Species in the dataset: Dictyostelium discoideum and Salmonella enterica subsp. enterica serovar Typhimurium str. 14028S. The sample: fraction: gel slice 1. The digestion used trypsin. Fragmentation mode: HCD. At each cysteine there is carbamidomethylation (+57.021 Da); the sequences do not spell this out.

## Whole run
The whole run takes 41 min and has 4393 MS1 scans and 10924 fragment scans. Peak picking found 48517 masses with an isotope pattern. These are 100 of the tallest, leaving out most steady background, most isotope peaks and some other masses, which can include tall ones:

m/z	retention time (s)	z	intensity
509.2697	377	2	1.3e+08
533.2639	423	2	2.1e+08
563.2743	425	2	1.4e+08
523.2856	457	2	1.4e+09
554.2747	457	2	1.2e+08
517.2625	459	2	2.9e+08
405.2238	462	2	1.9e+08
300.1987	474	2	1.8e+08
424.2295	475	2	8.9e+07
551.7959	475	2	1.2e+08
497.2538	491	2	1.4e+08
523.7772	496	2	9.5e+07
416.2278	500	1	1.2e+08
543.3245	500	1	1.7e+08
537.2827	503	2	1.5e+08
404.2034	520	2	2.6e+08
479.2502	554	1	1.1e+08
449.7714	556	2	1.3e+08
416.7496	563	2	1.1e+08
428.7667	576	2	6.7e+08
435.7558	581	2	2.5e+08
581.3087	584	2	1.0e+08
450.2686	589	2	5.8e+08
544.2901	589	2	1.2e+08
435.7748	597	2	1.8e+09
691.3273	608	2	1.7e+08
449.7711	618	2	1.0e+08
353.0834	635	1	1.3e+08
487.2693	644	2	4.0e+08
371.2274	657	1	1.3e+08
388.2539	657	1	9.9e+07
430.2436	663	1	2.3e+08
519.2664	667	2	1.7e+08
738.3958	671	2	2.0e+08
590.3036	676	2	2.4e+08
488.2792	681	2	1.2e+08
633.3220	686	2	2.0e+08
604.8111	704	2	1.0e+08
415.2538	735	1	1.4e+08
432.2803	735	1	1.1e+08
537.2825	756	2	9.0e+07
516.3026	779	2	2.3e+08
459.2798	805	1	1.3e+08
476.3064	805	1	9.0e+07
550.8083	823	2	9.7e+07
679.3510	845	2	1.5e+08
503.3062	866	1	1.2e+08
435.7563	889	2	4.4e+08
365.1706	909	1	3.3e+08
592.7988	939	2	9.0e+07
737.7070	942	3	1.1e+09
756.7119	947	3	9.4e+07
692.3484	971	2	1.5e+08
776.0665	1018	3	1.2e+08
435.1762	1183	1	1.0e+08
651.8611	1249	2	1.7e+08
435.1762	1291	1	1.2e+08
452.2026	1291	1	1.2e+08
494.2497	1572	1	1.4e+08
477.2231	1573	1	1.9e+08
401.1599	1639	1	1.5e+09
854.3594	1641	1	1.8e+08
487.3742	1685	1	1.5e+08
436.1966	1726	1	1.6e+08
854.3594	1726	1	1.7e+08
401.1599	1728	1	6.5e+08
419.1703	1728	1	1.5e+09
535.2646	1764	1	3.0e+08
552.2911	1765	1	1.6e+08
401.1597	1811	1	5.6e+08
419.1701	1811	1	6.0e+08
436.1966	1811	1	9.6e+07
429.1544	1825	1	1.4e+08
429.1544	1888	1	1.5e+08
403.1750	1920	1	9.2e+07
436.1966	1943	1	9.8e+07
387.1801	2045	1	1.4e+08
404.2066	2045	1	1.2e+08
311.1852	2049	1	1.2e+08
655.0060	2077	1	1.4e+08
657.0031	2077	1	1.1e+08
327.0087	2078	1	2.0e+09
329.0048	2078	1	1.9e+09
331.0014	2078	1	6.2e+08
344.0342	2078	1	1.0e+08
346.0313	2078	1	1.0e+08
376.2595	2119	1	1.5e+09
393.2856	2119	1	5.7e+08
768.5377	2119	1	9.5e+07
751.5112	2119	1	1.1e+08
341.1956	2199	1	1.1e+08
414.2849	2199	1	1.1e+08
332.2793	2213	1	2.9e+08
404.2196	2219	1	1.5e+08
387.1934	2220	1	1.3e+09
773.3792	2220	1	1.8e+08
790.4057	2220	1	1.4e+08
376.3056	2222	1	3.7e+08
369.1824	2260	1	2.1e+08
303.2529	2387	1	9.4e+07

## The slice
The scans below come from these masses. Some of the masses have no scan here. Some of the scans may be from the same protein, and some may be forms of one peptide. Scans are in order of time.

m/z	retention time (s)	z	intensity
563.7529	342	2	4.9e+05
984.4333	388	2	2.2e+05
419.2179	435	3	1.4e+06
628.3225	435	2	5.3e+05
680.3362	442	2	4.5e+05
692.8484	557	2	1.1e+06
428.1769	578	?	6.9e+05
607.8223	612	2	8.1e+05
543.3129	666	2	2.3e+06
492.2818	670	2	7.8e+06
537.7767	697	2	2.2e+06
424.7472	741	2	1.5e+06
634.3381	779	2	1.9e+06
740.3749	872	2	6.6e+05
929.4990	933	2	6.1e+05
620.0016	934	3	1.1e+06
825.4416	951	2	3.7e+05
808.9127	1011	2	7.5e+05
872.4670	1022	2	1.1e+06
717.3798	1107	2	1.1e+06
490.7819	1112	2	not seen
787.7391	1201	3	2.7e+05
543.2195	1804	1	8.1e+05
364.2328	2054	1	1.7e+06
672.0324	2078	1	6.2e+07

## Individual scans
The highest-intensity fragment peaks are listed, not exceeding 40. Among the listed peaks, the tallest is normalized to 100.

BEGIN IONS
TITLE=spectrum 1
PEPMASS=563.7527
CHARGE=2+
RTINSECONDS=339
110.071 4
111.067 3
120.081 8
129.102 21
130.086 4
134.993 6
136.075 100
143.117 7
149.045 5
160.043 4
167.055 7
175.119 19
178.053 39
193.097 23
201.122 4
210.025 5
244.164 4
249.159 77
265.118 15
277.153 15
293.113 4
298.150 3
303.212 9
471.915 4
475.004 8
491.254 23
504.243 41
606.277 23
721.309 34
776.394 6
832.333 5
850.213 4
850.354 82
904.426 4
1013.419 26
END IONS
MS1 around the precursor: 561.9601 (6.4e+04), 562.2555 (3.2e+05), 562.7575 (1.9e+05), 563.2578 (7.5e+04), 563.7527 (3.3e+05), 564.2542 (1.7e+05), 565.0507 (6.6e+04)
Leading candidate: LYEDDTTNR (very high, 99%)
Source protein: Guanine nucleotide-binding protein alpha-1 subunit (gpaA, P16894)
Annotated peaks:
mz,ion
136.075,imm Y
175.119,y_1
249.159,a_2
265.118,internal YE-CO
277.153,b_2
293.113,internal YE
491.254,y_4
606.277,y_5
721.309,y_6
832.333,y_7-H2O
850.354,y_7
1013.419,y_8

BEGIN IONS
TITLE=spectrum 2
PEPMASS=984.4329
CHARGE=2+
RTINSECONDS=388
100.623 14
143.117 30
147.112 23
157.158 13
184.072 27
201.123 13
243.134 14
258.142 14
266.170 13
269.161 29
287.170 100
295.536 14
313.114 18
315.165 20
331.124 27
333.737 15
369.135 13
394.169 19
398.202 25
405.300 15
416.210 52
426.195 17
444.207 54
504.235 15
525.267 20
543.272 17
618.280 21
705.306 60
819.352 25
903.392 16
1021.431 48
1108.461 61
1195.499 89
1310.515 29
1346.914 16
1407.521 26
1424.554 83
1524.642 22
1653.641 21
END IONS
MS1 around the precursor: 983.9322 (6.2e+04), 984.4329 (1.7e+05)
Leading candidate: GSGIEVNDSSTTNSNNNEK with an M+1 precursor (very high, 99%)
Source protein: Adenosine 3'-phospho 5'-phosphosulfate transporter 1 (slc35b2, Q55DM5)
Annotated peaks:
mz,ion
147.112,y_1
184.072,b_3-H2O
258.142,y_2-H2O
287.170,a_4
315.165,b_4
416.210,a_5
426.195,b_5-H2O
444.207,b_5
504.235,y_4
525.267,b_6-H2O
543.272,b_6
618.280,y_5
705.306,y_6
819.352,y_7
903.392,y_8-NH3
1021.431,y_9
1108.461,y_10
1195.499,y_11
1310.515,y_12
1407.521,y_13-NH3
1424.554,y_13

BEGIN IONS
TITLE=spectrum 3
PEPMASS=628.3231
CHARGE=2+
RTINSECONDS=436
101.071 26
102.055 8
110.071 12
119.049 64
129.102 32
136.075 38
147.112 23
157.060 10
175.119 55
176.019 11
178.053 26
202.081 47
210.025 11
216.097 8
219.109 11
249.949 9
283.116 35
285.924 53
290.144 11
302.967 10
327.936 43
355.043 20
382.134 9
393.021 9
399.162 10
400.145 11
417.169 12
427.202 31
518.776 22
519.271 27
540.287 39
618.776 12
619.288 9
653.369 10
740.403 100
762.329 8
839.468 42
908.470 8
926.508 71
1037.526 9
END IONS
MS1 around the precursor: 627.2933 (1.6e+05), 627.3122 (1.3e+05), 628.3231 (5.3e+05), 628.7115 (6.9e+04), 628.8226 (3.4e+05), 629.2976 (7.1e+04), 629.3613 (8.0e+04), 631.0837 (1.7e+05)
Leading candidate: SNQSVSLLHDR (very high, 99%)
Source protein: Uncharacterized protein (DDB_G0284579, Q54PG7)
Annotated peaks:
mz,ion
101.071,imm Q
110.071,imm H
175.119,y_1
202.081,b_2
216.097,internal QS
290.144,y_2
399.162,b_4-H2O
400.145,b_4-NH3
417.169,b_4
427.202,y_3
518.776,y_9-H2O++
519.271,y_9-NH3++
540.287,y_4
653.369,y_5
740.403,y_6
839.468,y_7
926.508,y_8
1037.526,y_9-NH3

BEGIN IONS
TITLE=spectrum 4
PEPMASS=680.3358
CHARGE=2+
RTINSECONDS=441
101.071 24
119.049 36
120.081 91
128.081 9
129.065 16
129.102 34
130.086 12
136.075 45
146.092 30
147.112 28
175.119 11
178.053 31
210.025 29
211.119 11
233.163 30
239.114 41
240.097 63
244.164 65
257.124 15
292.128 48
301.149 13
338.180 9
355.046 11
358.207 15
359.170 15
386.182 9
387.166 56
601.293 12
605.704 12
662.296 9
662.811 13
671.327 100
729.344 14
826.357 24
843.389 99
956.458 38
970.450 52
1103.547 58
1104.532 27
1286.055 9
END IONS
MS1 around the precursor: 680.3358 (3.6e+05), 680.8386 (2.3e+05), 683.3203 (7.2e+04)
Leading candidate: QQFINQNENPK (very high, 99%)
Source protein: Guanine nucleotide-binding protein alpha-1 subunit (gpaA, P16894)
Annotated peaks:
mz,ion
101.071,a_1
120.081,imm F
129.102,y_1-H2O
130.086,y_1-NH3
147.112,y_1
239.114,b_2-H2O
240.097,b_2-NH3
244.164,y_2
257.124,b_2
301.149,y_5++
358.207,y_3
386.182,b_3-H2O
387.166,b_3-NH3
601.293,y_5
671.327,p-H2O++
729.344,y_6
826.357,y_7-NH3
843.389,y_7
1103.547,y_9

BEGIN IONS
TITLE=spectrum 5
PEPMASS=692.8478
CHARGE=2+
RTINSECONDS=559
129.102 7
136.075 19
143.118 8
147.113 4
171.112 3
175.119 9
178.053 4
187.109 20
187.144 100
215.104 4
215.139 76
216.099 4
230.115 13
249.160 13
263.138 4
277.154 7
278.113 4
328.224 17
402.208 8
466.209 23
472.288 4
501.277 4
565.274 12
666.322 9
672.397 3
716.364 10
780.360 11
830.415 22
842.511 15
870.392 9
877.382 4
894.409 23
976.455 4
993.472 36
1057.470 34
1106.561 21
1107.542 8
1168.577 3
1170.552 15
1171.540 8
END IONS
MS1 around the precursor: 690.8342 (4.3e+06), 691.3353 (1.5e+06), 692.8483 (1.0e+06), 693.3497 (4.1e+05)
Leading candidate: TIIYNNTVGSM[Oxidation]R (very high, 99%)
Source protein: Guanine nucleotide-binding protein alpha-1 subunit (gpaA, P16894)
Annotated peaks:
mz,ion
136.075,imm Y
175.119,y_1
187.144,a_2
215.139,b_2
216.099,internal NT
249.160,internal IY-CO
277.154,internal IY
278.113,internal YN
328.224,b_3
402.208,y_4-CH4SO
466.209,y_4
501.277,y_5-CH4SO
565.274,y_5
666.322,y_6
716.364,y_7-CH4SO
780.360,y_7
830.415,y_8-CH4SO
877.382,y_8-NH3
894.409,y_8
993.472,y_9-CH4SO
1057.470,y_9
1106.561,y_10-CH4SO
1170.552,y_10

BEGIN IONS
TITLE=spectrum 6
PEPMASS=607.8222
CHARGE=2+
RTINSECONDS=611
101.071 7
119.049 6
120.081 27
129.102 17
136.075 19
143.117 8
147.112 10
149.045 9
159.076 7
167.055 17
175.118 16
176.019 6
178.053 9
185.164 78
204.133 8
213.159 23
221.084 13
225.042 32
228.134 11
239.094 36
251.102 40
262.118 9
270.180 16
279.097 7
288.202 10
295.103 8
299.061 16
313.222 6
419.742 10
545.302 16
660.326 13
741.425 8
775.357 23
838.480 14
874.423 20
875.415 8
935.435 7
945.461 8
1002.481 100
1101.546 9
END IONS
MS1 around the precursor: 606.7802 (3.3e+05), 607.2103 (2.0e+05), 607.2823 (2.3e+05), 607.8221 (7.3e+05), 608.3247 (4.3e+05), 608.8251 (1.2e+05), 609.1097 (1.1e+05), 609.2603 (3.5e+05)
Leading candidate: IVGAVDDQELR (very high, 99%)
Source protein: Eukaryotic translation initiation factor 2 subunit 1 (eif2s1, Q869N9)
Annotated peaks:
mz,ion
101.071,imm Q
175.118,y_1
185.164,a_2
213.159,b_2
228.134,internal VGA
270.180,b_3
288.202,y_2
545.302,y_4
660.326,y_5
775.357,y_6
874.423,y_7
945.461,y_8
1002.481,y_9
1101.546,y_10

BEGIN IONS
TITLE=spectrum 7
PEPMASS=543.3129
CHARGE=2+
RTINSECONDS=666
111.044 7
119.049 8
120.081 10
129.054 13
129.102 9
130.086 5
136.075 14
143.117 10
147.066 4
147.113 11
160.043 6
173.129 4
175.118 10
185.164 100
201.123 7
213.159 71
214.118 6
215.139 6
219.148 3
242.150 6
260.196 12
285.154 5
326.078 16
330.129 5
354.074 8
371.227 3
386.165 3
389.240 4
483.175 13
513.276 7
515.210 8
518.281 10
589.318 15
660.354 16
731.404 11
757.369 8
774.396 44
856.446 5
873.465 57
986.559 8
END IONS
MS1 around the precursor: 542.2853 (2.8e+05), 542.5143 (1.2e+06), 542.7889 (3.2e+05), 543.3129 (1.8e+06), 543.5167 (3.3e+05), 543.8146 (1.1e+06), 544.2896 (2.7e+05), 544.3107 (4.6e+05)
Leading candidate: VLVNAAEELK (very high, 99%)
Source protein: Guanine nucleotide-binding protein alpha-1 subunit (gpaA, P16894)
Annotated peaks:
mz,ion
129.102,y_1-H2O
130.086,y_1-NH3
147.113,y_1
185.164,a_2
213.159,b_2
214.118,internal VN
260.196,y_2
285.154,internal VNA
330.129,internal AEE
371.227,y_3-H2O
386.165,internal NAAE
389.240,y_3
518.281,y_4
589.318,y_5
660.354,y_6
757.369,y_7-NH3
774.396,y_7
856.446,y_8-NH3
873.465,y_8

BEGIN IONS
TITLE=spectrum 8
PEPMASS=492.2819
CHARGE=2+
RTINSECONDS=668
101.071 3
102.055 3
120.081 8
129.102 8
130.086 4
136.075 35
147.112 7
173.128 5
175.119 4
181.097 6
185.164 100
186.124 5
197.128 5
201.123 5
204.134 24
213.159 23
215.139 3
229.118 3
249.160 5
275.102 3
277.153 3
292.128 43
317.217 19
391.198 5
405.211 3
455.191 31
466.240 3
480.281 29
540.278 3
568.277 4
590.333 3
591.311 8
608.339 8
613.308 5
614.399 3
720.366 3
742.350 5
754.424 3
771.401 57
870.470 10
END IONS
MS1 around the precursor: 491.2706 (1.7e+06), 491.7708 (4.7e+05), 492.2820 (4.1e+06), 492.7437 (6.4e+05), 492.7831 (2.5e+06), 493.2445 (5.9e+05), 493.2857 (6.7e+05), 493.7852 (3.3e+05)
Leading candidate: LVYQYIGK (very high, 99%)
Source protein: Large ribosomal subunit protein eL34 (rpl34, Q54LV8)
Annotated peaks:
mz,ion
101.071,imm Q
129.102,y_1-H2O
130.086,y_1-NH3
136.075,imm Y
147.112,y_1
185.164,a_2
186.124,y_2-H2O
204.134,y_2
213.159,b_2
249.160,internal YI-CO
277.153,internal YI
292.128,internal YQ
317.217,y_3
391.198,internal VYQ
405.211,internal QYI
455.191,internal YQY
480.281,y_4
568.277,internal YQYI
591.311,y_5-NH3
608.339,y_5
771.401,y_6
870.470,y_7

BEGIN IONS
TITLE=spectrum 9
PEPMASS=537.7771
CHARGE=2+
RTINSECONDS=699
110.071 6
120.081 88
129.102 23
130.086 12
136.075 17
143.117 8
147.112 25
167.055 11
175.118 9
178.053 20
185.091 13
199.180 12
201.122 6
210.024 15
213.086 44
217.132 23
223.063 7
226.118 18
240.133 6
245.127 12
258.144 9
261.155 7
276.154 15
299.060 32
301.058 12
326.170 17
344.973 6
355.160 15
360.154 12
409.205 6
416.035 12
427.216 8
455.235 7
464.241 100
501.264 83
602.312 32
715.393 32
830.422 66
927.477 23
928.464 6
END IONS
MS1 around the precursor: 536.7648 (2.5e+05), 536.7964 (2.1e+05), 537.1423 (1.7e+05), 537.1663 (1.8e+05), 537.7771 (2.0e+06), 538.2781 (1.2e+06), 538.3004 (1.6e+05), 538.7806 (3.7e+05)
Leading candidate: FPDLTPQEK (very high, 99%)
Source protein: Major facilitator superfamily protein (DDB_G0272783, Q86B08)
Annotated peaks:
mz,ion
120.081,imm F
129.102,y_1-H2O
130.086,y_1-NH3
147.112,y_1
185.091,internal PD-CO
213.086,internal PD
217.132,a_2
226.118,internal PQ
245.127,b_2
258.144,y_2-H2O
276.154,y_2
326.170,internal PDL
355.160,internal PQE
360.154,b_3
427.216,internal PDLT
464.241,y_8++
501.264,y_4
602.312,y_5
715.393,y_6
830.422,y_7
927.477,y_8

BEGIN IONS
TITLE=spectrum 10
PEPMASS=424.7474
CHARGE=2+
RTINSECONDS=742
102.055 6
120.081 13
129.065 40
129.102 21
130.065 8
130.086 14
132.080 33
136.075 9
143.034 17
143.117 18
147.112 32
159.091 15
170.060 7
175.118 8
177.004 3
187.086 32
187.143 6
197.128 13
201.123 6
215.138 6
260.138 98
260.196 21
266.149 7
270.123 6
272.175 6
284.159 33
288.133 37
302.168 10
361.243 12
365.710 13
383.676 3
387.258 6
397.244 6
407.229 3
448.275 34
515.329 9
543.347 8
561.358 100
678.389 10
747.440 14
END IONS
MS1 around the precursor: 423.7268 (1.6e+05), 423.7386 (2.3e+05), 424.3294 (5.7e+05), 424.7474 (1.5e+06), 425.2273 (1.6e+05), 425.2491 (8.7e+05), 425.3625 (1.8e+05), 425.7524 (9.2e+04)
Leading candidate: TWLSTIK (very high, 99%)
Source protein: Uncharacterized protein (DDB_G0284579, Q54PG7)
Annotated peaks:
mz,ion
129.102,y_1-H2O
130.086,y_1-NH3
147.112,y_1
159.091,imm W
187.143,internal TI-CO
197.128,internal TI-H2O
201.123,internal LS
215.138,internal TI
260.138,a_2
260.196,y_2
270.123,b_2-H2O
272.175,y_5-H2O++
284.159,internal LST-H2O
288.133,b_2
302.168,internal LST
361.243,y_3
365.710,y_6-NH3++
448.275,y_4
543.347,y_5-H2O
561.358,y_5
747.440,y_6

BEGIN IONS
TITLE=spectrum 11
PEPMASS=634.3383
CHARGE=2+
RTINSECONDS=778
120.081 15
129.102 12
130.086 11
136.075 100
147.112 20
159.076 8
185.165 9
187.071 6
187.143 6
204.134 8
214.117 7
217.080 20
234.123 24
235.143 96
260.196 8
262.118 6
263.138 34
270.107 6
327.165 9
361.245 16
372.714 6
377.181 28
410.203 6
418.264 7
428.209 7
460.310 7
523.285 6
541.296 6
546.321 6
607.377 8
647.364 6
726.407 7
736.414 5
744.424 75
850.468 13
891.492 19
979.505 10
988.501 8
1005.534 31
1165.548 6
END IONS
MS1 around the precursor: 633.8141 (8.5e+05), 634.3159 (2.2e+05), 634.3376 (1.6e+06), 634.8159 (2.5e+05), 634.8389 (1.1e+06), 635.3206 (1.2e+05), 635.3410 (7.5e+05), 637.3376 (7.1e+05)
Leading candidate: YVNFPTQTLGK (very high, 99%)
Source protein: Adenosine 3'-phospho 5'-phosphosulfate transporter 1 (slc35b2, Q55DM5)
Annotated peaks:
mz,ion
120.081,imm F
129.102,y_1-H2O
130.086,y_1-NH3
136.075,imm Y
147.112,y_1
204.134,y_2
214.117,internal VN
234.123,internal NF-CO
235.143,a_2
262.118,internal NF
263.138,b_2
327.165,internal PTQ
372.714,y_7++
377.181,b_3
418.264,y_4
428.209,internal PTQT
541.296,internal PTQTL
546.321,y_5
726.407,y_7-H2O
744.424,y_7
891.492,y_8
988.501,y_9-NH3
1005.534,y_9

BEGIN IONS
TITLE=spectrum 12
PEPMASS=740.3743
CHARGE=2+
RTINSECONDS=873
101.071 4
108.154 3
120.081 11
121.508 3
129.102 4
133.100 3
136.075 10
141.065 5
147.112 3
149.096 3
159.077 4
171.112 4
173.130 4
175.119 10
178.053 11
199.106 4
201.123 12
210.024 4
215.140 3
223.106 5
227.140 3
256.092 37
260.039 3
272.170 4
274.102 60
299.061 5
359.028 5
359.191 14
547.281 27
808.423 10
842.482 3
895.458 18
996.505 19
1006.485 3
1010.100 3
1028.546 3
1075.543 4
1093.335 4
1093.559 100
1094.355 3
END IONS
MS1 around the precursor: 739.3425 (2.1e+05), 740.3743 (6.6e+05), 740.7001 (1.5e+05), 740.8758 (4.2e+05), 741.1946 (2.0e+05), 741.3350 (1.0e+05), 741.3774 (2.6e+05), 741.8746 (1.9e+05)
Leading candidate: ASDLPTSNFSALTR (very high, 99%)
Source protein: Probable malate dehydrogenase 1 (mdhA, Q54GE6)
Annotated peaks:
mz,ion
120.081,imm F
141.065,b_2-H2O
159.077,b_2
171.112,internal PT-CO
175.119,y_1
199.106,internal PT
215.140,internal LT
256.092,b_3-H2O
274.102,b_3
547.281,y_10++
808.423,y_7
895.458,y_8
996.505,y_9
1075.543,y_10-H2O
1093.559,y_10

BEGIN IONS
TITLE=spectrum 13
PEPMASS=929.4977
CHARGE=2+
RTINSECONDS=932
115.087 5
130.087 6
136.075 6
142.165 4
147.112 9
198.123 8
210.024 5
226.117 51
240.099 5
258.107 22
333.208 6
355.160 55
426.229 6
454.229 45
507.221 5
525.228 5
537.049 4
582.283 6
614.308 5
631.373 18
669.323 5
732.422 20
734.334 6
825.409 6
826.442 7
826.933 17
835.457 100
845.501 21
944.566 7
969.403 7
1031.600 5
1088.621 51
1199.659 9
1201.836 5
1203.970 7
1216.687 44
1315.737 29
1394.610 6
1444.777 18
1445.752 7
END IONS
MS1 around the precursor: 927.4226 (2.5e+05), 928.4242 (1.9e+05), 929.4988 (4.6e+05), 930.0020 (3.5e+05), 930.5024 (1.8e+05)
Leading candidate: STPQEVQGSVLTGLQSVK (very high, 99%)
Source protein: Major facilitator superfamily protein (DDB_G0272783, Q86B08)
Annotated peaks:
mz,ion
130.087,y_1-NH3
147.112,y_1
198.123,internal PQ-CO
226.117,internal PQ
258.107,internal QE
333.208,y_3
355.160,internal PQE
454.229,internal PQEV
525.228,b_5-H2O
582.283,internal PQEVQ
631.373,y_6
732.422,y_7
826.442,y_16-H2O++
826.933,y_16-NH3++
835.457,y_16++
845.501,y_8
944.566,y_9
1031.600,y_10
1088.621,y_11
1199.659,y_12-NH3
1216.687,y_12
1315.737,y_13
1444.777,y_14

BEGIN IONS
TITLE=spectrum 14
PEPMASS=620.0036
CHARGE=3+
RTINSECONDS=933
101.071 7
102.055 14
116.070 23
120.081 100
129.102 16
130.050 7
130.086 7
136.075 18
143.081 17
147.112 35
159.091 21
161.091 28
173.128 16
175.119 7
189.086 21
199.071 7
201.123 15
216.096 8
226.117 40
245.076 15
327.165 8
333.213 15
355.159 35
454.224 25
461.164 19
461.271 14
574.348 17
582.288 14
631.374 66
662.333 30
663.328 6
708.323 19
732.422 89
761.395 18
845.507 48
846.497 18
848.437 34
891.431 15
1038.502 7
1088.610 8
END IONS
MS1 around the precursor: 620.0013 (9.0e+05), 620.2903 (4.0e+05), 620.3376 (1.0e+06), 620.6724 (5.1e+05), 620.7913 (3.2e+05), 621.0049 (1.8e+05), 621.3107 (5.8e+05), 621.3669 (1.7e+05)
Same neutral mass as scan 13, in a different charge state and at about the same time. Shared peaks include scan 13's y_1, y_3, y_6, y_7 and y_8.
Leading candidate: STPQEVQGSVLTGLQSVK (very high, 99%)
Source protein: Major facilitator superfamily protein (DDB_G0272783, Q86B08)
Annotated peaks:
mz,ion
101.071,imm Q
102.055,imm E
129.102,y_1-H2O
130.086,y_1-NH3
147.112,y_1
161.091,a_2
189.086,b_2
327.165,internal TPQ
333.213,y_3
355.159,internal PQE
461.271,y_4
574.348,y_5
582.288,internal PQEVQ
631.374,y_6
732.422,y_7
845.507,y_8

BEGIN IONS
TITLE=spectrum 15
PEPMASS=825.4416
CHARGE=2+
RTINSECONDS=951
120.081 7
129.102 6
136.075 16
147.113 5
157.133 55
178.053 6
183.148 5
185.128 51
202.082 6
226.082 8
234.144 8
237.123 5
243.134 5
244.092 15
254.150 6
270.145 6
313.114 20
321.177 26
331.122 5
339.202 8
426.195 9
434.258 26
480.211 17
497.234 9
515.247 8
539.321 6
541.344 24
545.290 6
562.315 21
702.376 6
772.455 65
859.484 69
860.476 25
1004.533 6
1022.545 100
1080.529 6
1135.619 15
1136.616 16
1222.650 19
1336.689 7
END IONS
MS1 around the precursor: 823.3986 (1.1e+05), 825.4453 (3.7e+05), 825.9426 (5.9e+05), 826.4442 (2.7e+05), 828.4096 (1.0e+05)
Leading candidate: ALENSIYSPIQLSSK (very high, 99%)
Source protein: Phospholipid/glycerol acyltransferase domain-containing protein (DDB_G0279277, Q54X10)
Annotated peaks:
mz,ion
129.102,y_1-H2O
136.075,imm Y
147.113,y_1
157.133,a_2
185.128,b_2
202.082,internal NS
226.082,internal EN-H2O
234.144,y_2
243.134,internal LE
244.092,internal EN
313.114,internal ENS-H2O
321.177,y_3
331.122,internal ENS
339.202,internal PIQ
434.258,y_4
497.234,b_5-H2O
515.247,b_5
545.290,y_5-NH3
562.315,y_5
772.455,y_7
859.484,y_8
1004.533,y_9-H2O
1022.545,y_9
1135.619,y_10
1136.616,y_10 isotope
1222.650,y_11
1336.689,y_12

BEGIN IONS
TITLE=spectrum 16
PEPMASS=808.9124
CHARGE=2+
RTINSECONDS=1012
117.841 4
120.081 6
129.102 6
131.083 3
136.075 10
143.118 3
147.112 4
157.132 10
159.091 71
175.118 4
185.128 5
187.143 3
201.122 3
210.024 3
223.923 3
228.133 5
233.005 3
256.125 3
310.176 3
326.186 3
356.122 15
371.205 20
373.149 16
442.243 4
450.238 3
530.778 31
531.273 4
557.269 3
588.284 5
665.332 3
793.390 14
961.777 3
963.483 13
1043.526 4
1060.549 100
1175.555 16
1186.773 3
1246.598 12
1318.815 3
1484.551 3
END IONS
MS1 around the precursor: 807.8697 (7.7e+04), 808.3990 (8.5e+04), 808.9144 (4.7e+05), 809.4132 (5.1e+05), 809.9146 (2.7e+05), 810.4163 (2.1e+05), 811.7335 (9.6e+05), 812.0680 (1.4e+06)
Leading candidate: ALWADPGIQNTFQR (very high, 99%)
Source protein: Guanine nucleotide-binding protein alpha-1 subunit (gpaA, P16894)
Annotated peaks:
mz,ion
120.081,imm F
157.132,a_2
159.091,imm W
175.118,y_1
185.128,b_2
371.205,b_3
373.149,internal WAD
442.243,b_4
450.238,y_3
530.778,y_9++
557.269,b_5
588.284,y_10++
665.332,y_5
793.390,y_6
963.483,y_8
1043.526,y_9-NH3
1060.549,y_9
1246.598,y_11

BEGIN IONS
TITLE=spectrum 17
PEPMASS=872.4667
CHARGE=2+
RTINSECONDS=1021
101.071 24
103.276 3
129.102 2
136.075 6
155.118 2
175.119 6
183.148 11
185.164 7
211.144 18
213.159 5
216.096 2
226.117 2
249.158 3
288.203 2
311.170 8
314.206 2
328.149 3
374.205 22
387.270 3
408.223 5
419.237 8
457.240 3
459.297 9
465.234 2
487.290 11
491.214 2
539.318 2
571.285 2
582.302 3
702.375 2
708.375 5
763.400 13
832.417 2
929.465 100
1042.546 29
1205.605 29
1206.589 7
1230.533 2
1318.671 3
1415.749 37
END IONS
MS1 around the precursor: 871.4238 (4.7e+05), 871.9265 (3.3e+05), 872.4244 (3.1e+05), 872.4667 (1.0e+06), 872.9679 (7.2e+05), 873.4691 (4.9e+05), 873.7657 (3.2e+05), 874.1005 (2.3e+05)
Leading candidate: ISQPLYLPSENDVLR (very high, 99%)
Source protein: Guanine nucleotide-binding protein alpha-1 subunit (gpaA, P16894)
Annotated peaks:
mz,ion
101.071,imm Q
136.075,imm Y
175.119,y_1
183.148,internal PL-CO
185.164,internal VL-CO
211.144,internal PL
213.159,internal VL
216.096,internal SQ
226.117,internal QP
288.203,y_2
311.170,b_3-H2O
374.205,internal PLY
387.270,y_3
408.223,b_4-H2O
465.234,y_8++
487.290,internal PLYL
539.318,b_5
702.375,b_6
708.375,y_12++
763.400,y_13-H2O++
832.417,y_7
929.465,y_8
1042.546,y_9
1205.605,y_10
1415.749,y_12

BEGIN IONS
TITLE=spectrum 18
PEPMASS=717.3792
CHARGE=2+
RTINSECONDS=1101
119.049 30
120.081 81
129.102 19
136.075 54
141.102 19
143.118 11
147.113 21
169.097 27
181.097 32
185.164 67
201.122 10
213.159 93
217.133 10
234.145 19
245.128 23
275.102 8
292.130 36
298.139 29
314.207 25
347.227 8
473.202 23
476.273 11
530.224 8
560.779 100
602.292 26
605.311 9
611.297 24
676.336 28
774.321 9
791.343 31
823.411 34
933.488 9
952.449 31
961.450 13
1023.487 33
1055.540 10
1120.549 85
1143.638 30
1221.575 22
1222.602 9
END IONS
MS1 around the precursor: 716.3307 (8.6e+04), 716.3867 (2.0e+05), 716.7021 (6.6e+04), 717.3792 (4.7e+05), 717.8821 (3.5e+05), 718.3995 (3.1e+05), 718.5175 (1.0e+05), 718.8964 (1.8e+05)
Leading candidate: VLTPAEFAEEISK (very high, 99%)
Source protein: Mitochondrial-processing peptidase subunit alpha-2 (mppA2, Q54F93)
Annotated peaks:
mz,ion
120.081,imm F
129.102,y_1-H2O
141.102,internal PA-CO
147.113,y_1
169.097,internal PA
185.164,a_2
201.122,internal IS
213.159,b_2
234.145,y_2
298.139,internal PAE
314.207,b_3
347.227,y_3
476.273,y_4
560.779,y_10++
602.292,y_11-H2O++
605.311,y_5
611.297,y_11++
823.411,y_7
952.449,y_8
1023.487,y_9
1120.549,y_10

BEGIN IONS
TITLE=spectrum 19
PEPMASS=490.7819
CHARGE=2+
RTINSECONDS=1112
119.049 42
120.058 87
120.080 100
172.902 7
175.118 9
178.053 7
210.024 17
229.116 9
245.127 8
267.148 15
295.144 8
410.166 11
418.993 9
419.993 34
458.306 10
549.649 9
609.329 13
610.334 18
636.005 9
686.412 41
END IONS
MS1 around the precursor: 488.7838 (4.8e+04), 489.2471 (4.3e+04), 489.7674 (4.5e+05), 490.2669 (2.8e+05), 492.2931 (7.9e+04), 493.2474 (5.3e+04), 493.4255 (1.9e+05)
Leading candidate: FFDIIIGR (high, 90%)
Source protein: Phospholipid/glycerol acyltransferase domain-containing protein (DDB_G0279277, Q54X10)
Annotated peaks:
mz,ion
120.080,imm F
175.118,y_1
229.116,internal DI
267.148,a_2
295.144,b_2
410.166,b_3
458.306,y_4
686.412,y_6

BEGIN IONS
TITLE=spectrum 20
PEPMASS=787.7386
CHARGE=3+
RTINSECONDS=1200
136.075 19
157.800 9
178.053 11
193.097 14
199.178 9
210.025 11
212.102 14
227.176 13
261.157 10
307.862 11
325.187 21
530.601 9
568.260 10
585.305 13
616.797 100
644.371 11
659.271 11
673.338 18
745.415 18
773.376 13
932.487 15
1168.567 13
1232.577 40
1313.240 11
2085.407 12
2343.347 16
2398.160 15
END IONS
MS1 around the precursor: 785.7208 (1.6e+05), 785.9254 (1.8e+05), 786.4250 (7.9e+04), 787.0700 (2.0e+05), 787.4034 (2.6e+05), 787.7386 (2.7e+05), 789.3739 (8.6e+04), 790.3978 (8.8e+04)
Leading candidate: GYDPNLIQILPGM[Oxidation]GETGEALVR with an M+2 precursor (low, 60%); alternatively something else (low, 40%)
Source protein: Aldehyde dehydrogenase (DDB_G0279613, Q54WJ9), if the peptide is right
Annotated peaks:
mz,ion
136.075,imm Y
193.097,a_2
199.178,internal LI-CO
212.102,internal PN
227.176,internal LI
325.187,internal PNL
616.797,y_12++
644.371,y_6
673.338,y_13++
745.415,y_7
773.376,b_7
1232.577,y_12

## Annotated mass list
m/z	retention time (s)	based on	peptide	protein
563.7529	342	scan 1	LYEDDTTNR	gpaA
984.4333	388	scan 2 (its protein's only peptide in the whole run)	GSGIEVNDSSTTNSNNNEK with an M+1 precursor	slc35b2 (rests on one peptide)
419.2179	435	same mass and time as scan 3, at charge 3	SNQSVSLLHDR	Uncharacterized protein (Q54PG7)
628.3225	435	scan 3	SNQSVSLLHDR	Uncharacterized protein (Q54PG7)
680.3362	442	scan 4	QQFINQNENPK	gpaA
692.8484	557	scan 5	TIIYNNTVGSM[Oxidation]R	gpaA
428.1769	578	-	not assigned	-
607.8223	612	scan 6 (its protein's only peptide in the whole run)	IVGAVDDQELR	eif2s1 (rests on one peptide)
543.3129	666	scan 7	VLVNAAEELK	gpaA
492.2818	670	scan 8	LVYQYIGK	rpl34
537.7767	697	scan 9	FPDLTPQEK	Major facilitator superfamily protein (Q86B08)
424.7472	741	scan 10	TWLSTIK	Uncharacterized protein (Q54PG7)
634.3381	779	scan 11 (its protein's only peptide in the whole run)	YVNFPTQTLGK	slc35b2 (rests on one peptide)
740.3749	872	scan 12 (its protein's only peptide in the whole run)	ASDLPTSNFSALTR	mdhA (rests on one peptide)
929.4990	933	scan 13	STPQEVQGSVLTGLQSVK	Major facilitator superfamily protein (Q86B08)
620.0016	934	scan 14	STPQEVQGSVLTGLQSVK	Major facilitator superfamily protein (Q86B08)
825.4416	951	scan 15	ALENSIYSPIQLSSK	Phospholipid/glycerol acyltransferase domain-containing protein (Q54X10)
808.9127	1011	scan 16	ALWADPGIQNTFQR	gpaA
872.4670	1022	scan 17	ISQPLYLPSENDVLR	gpaA
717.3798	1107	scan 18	VLTPAEFAEEISK	mppA2
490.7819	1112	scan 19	FFDIIIGR	Phospholipid/glycerol acyltransferase domain-containing protein (Q54X10)
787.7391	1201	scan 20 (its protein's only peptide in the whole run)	GYDPNLIQILPGM[Oxidation]GETGEALVR with an M+2 precursor (uncertain)	Aldehyde dehydrogenase (Q54WJ9), if the peptide is right (rests on one peptide)
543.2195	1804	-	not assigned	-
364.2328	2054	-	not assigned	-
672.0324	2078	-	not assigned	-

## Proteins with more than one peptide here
- Scans 1, 4, 5, 7, 16 and 17: 6 peptides of Guanine nucleotide-binding protein alpha-1 subunit (gpaA, P16894). These scans cover residues 74-95, 131-144, 164-178, 236-244 and 307-317 of its 356 residues.
- Scans 2 and 11: 2 peptides of Adenosine 3'-phospho 5'-phosphosulfate transporter 1 (slc35b2, Q55DM5). These scans cover residues 2-20 and 123-133 of its 359 residues.
- Scans 3 and 10: 2 peptides of Uncharacterized protein (DDB_G0284579, Q54PG7). These scans cover residues 184-194 and 198-204 of its 764 residues.
- Scans 9, 13 and 14: 2 peptides of Major facilitator superfamily protein (DDB_G0272783, Q86B08). These scans cover residues 77-85 and 388-405 of its 471 residues.
- Scans 15 and 19: 2 peptides of Phospholipid/glycerol acyltransferase domain-containing protein (DDB_G0279277, Q54X10). These scans cover residues 77-84 and 167-181 of its 361 residues.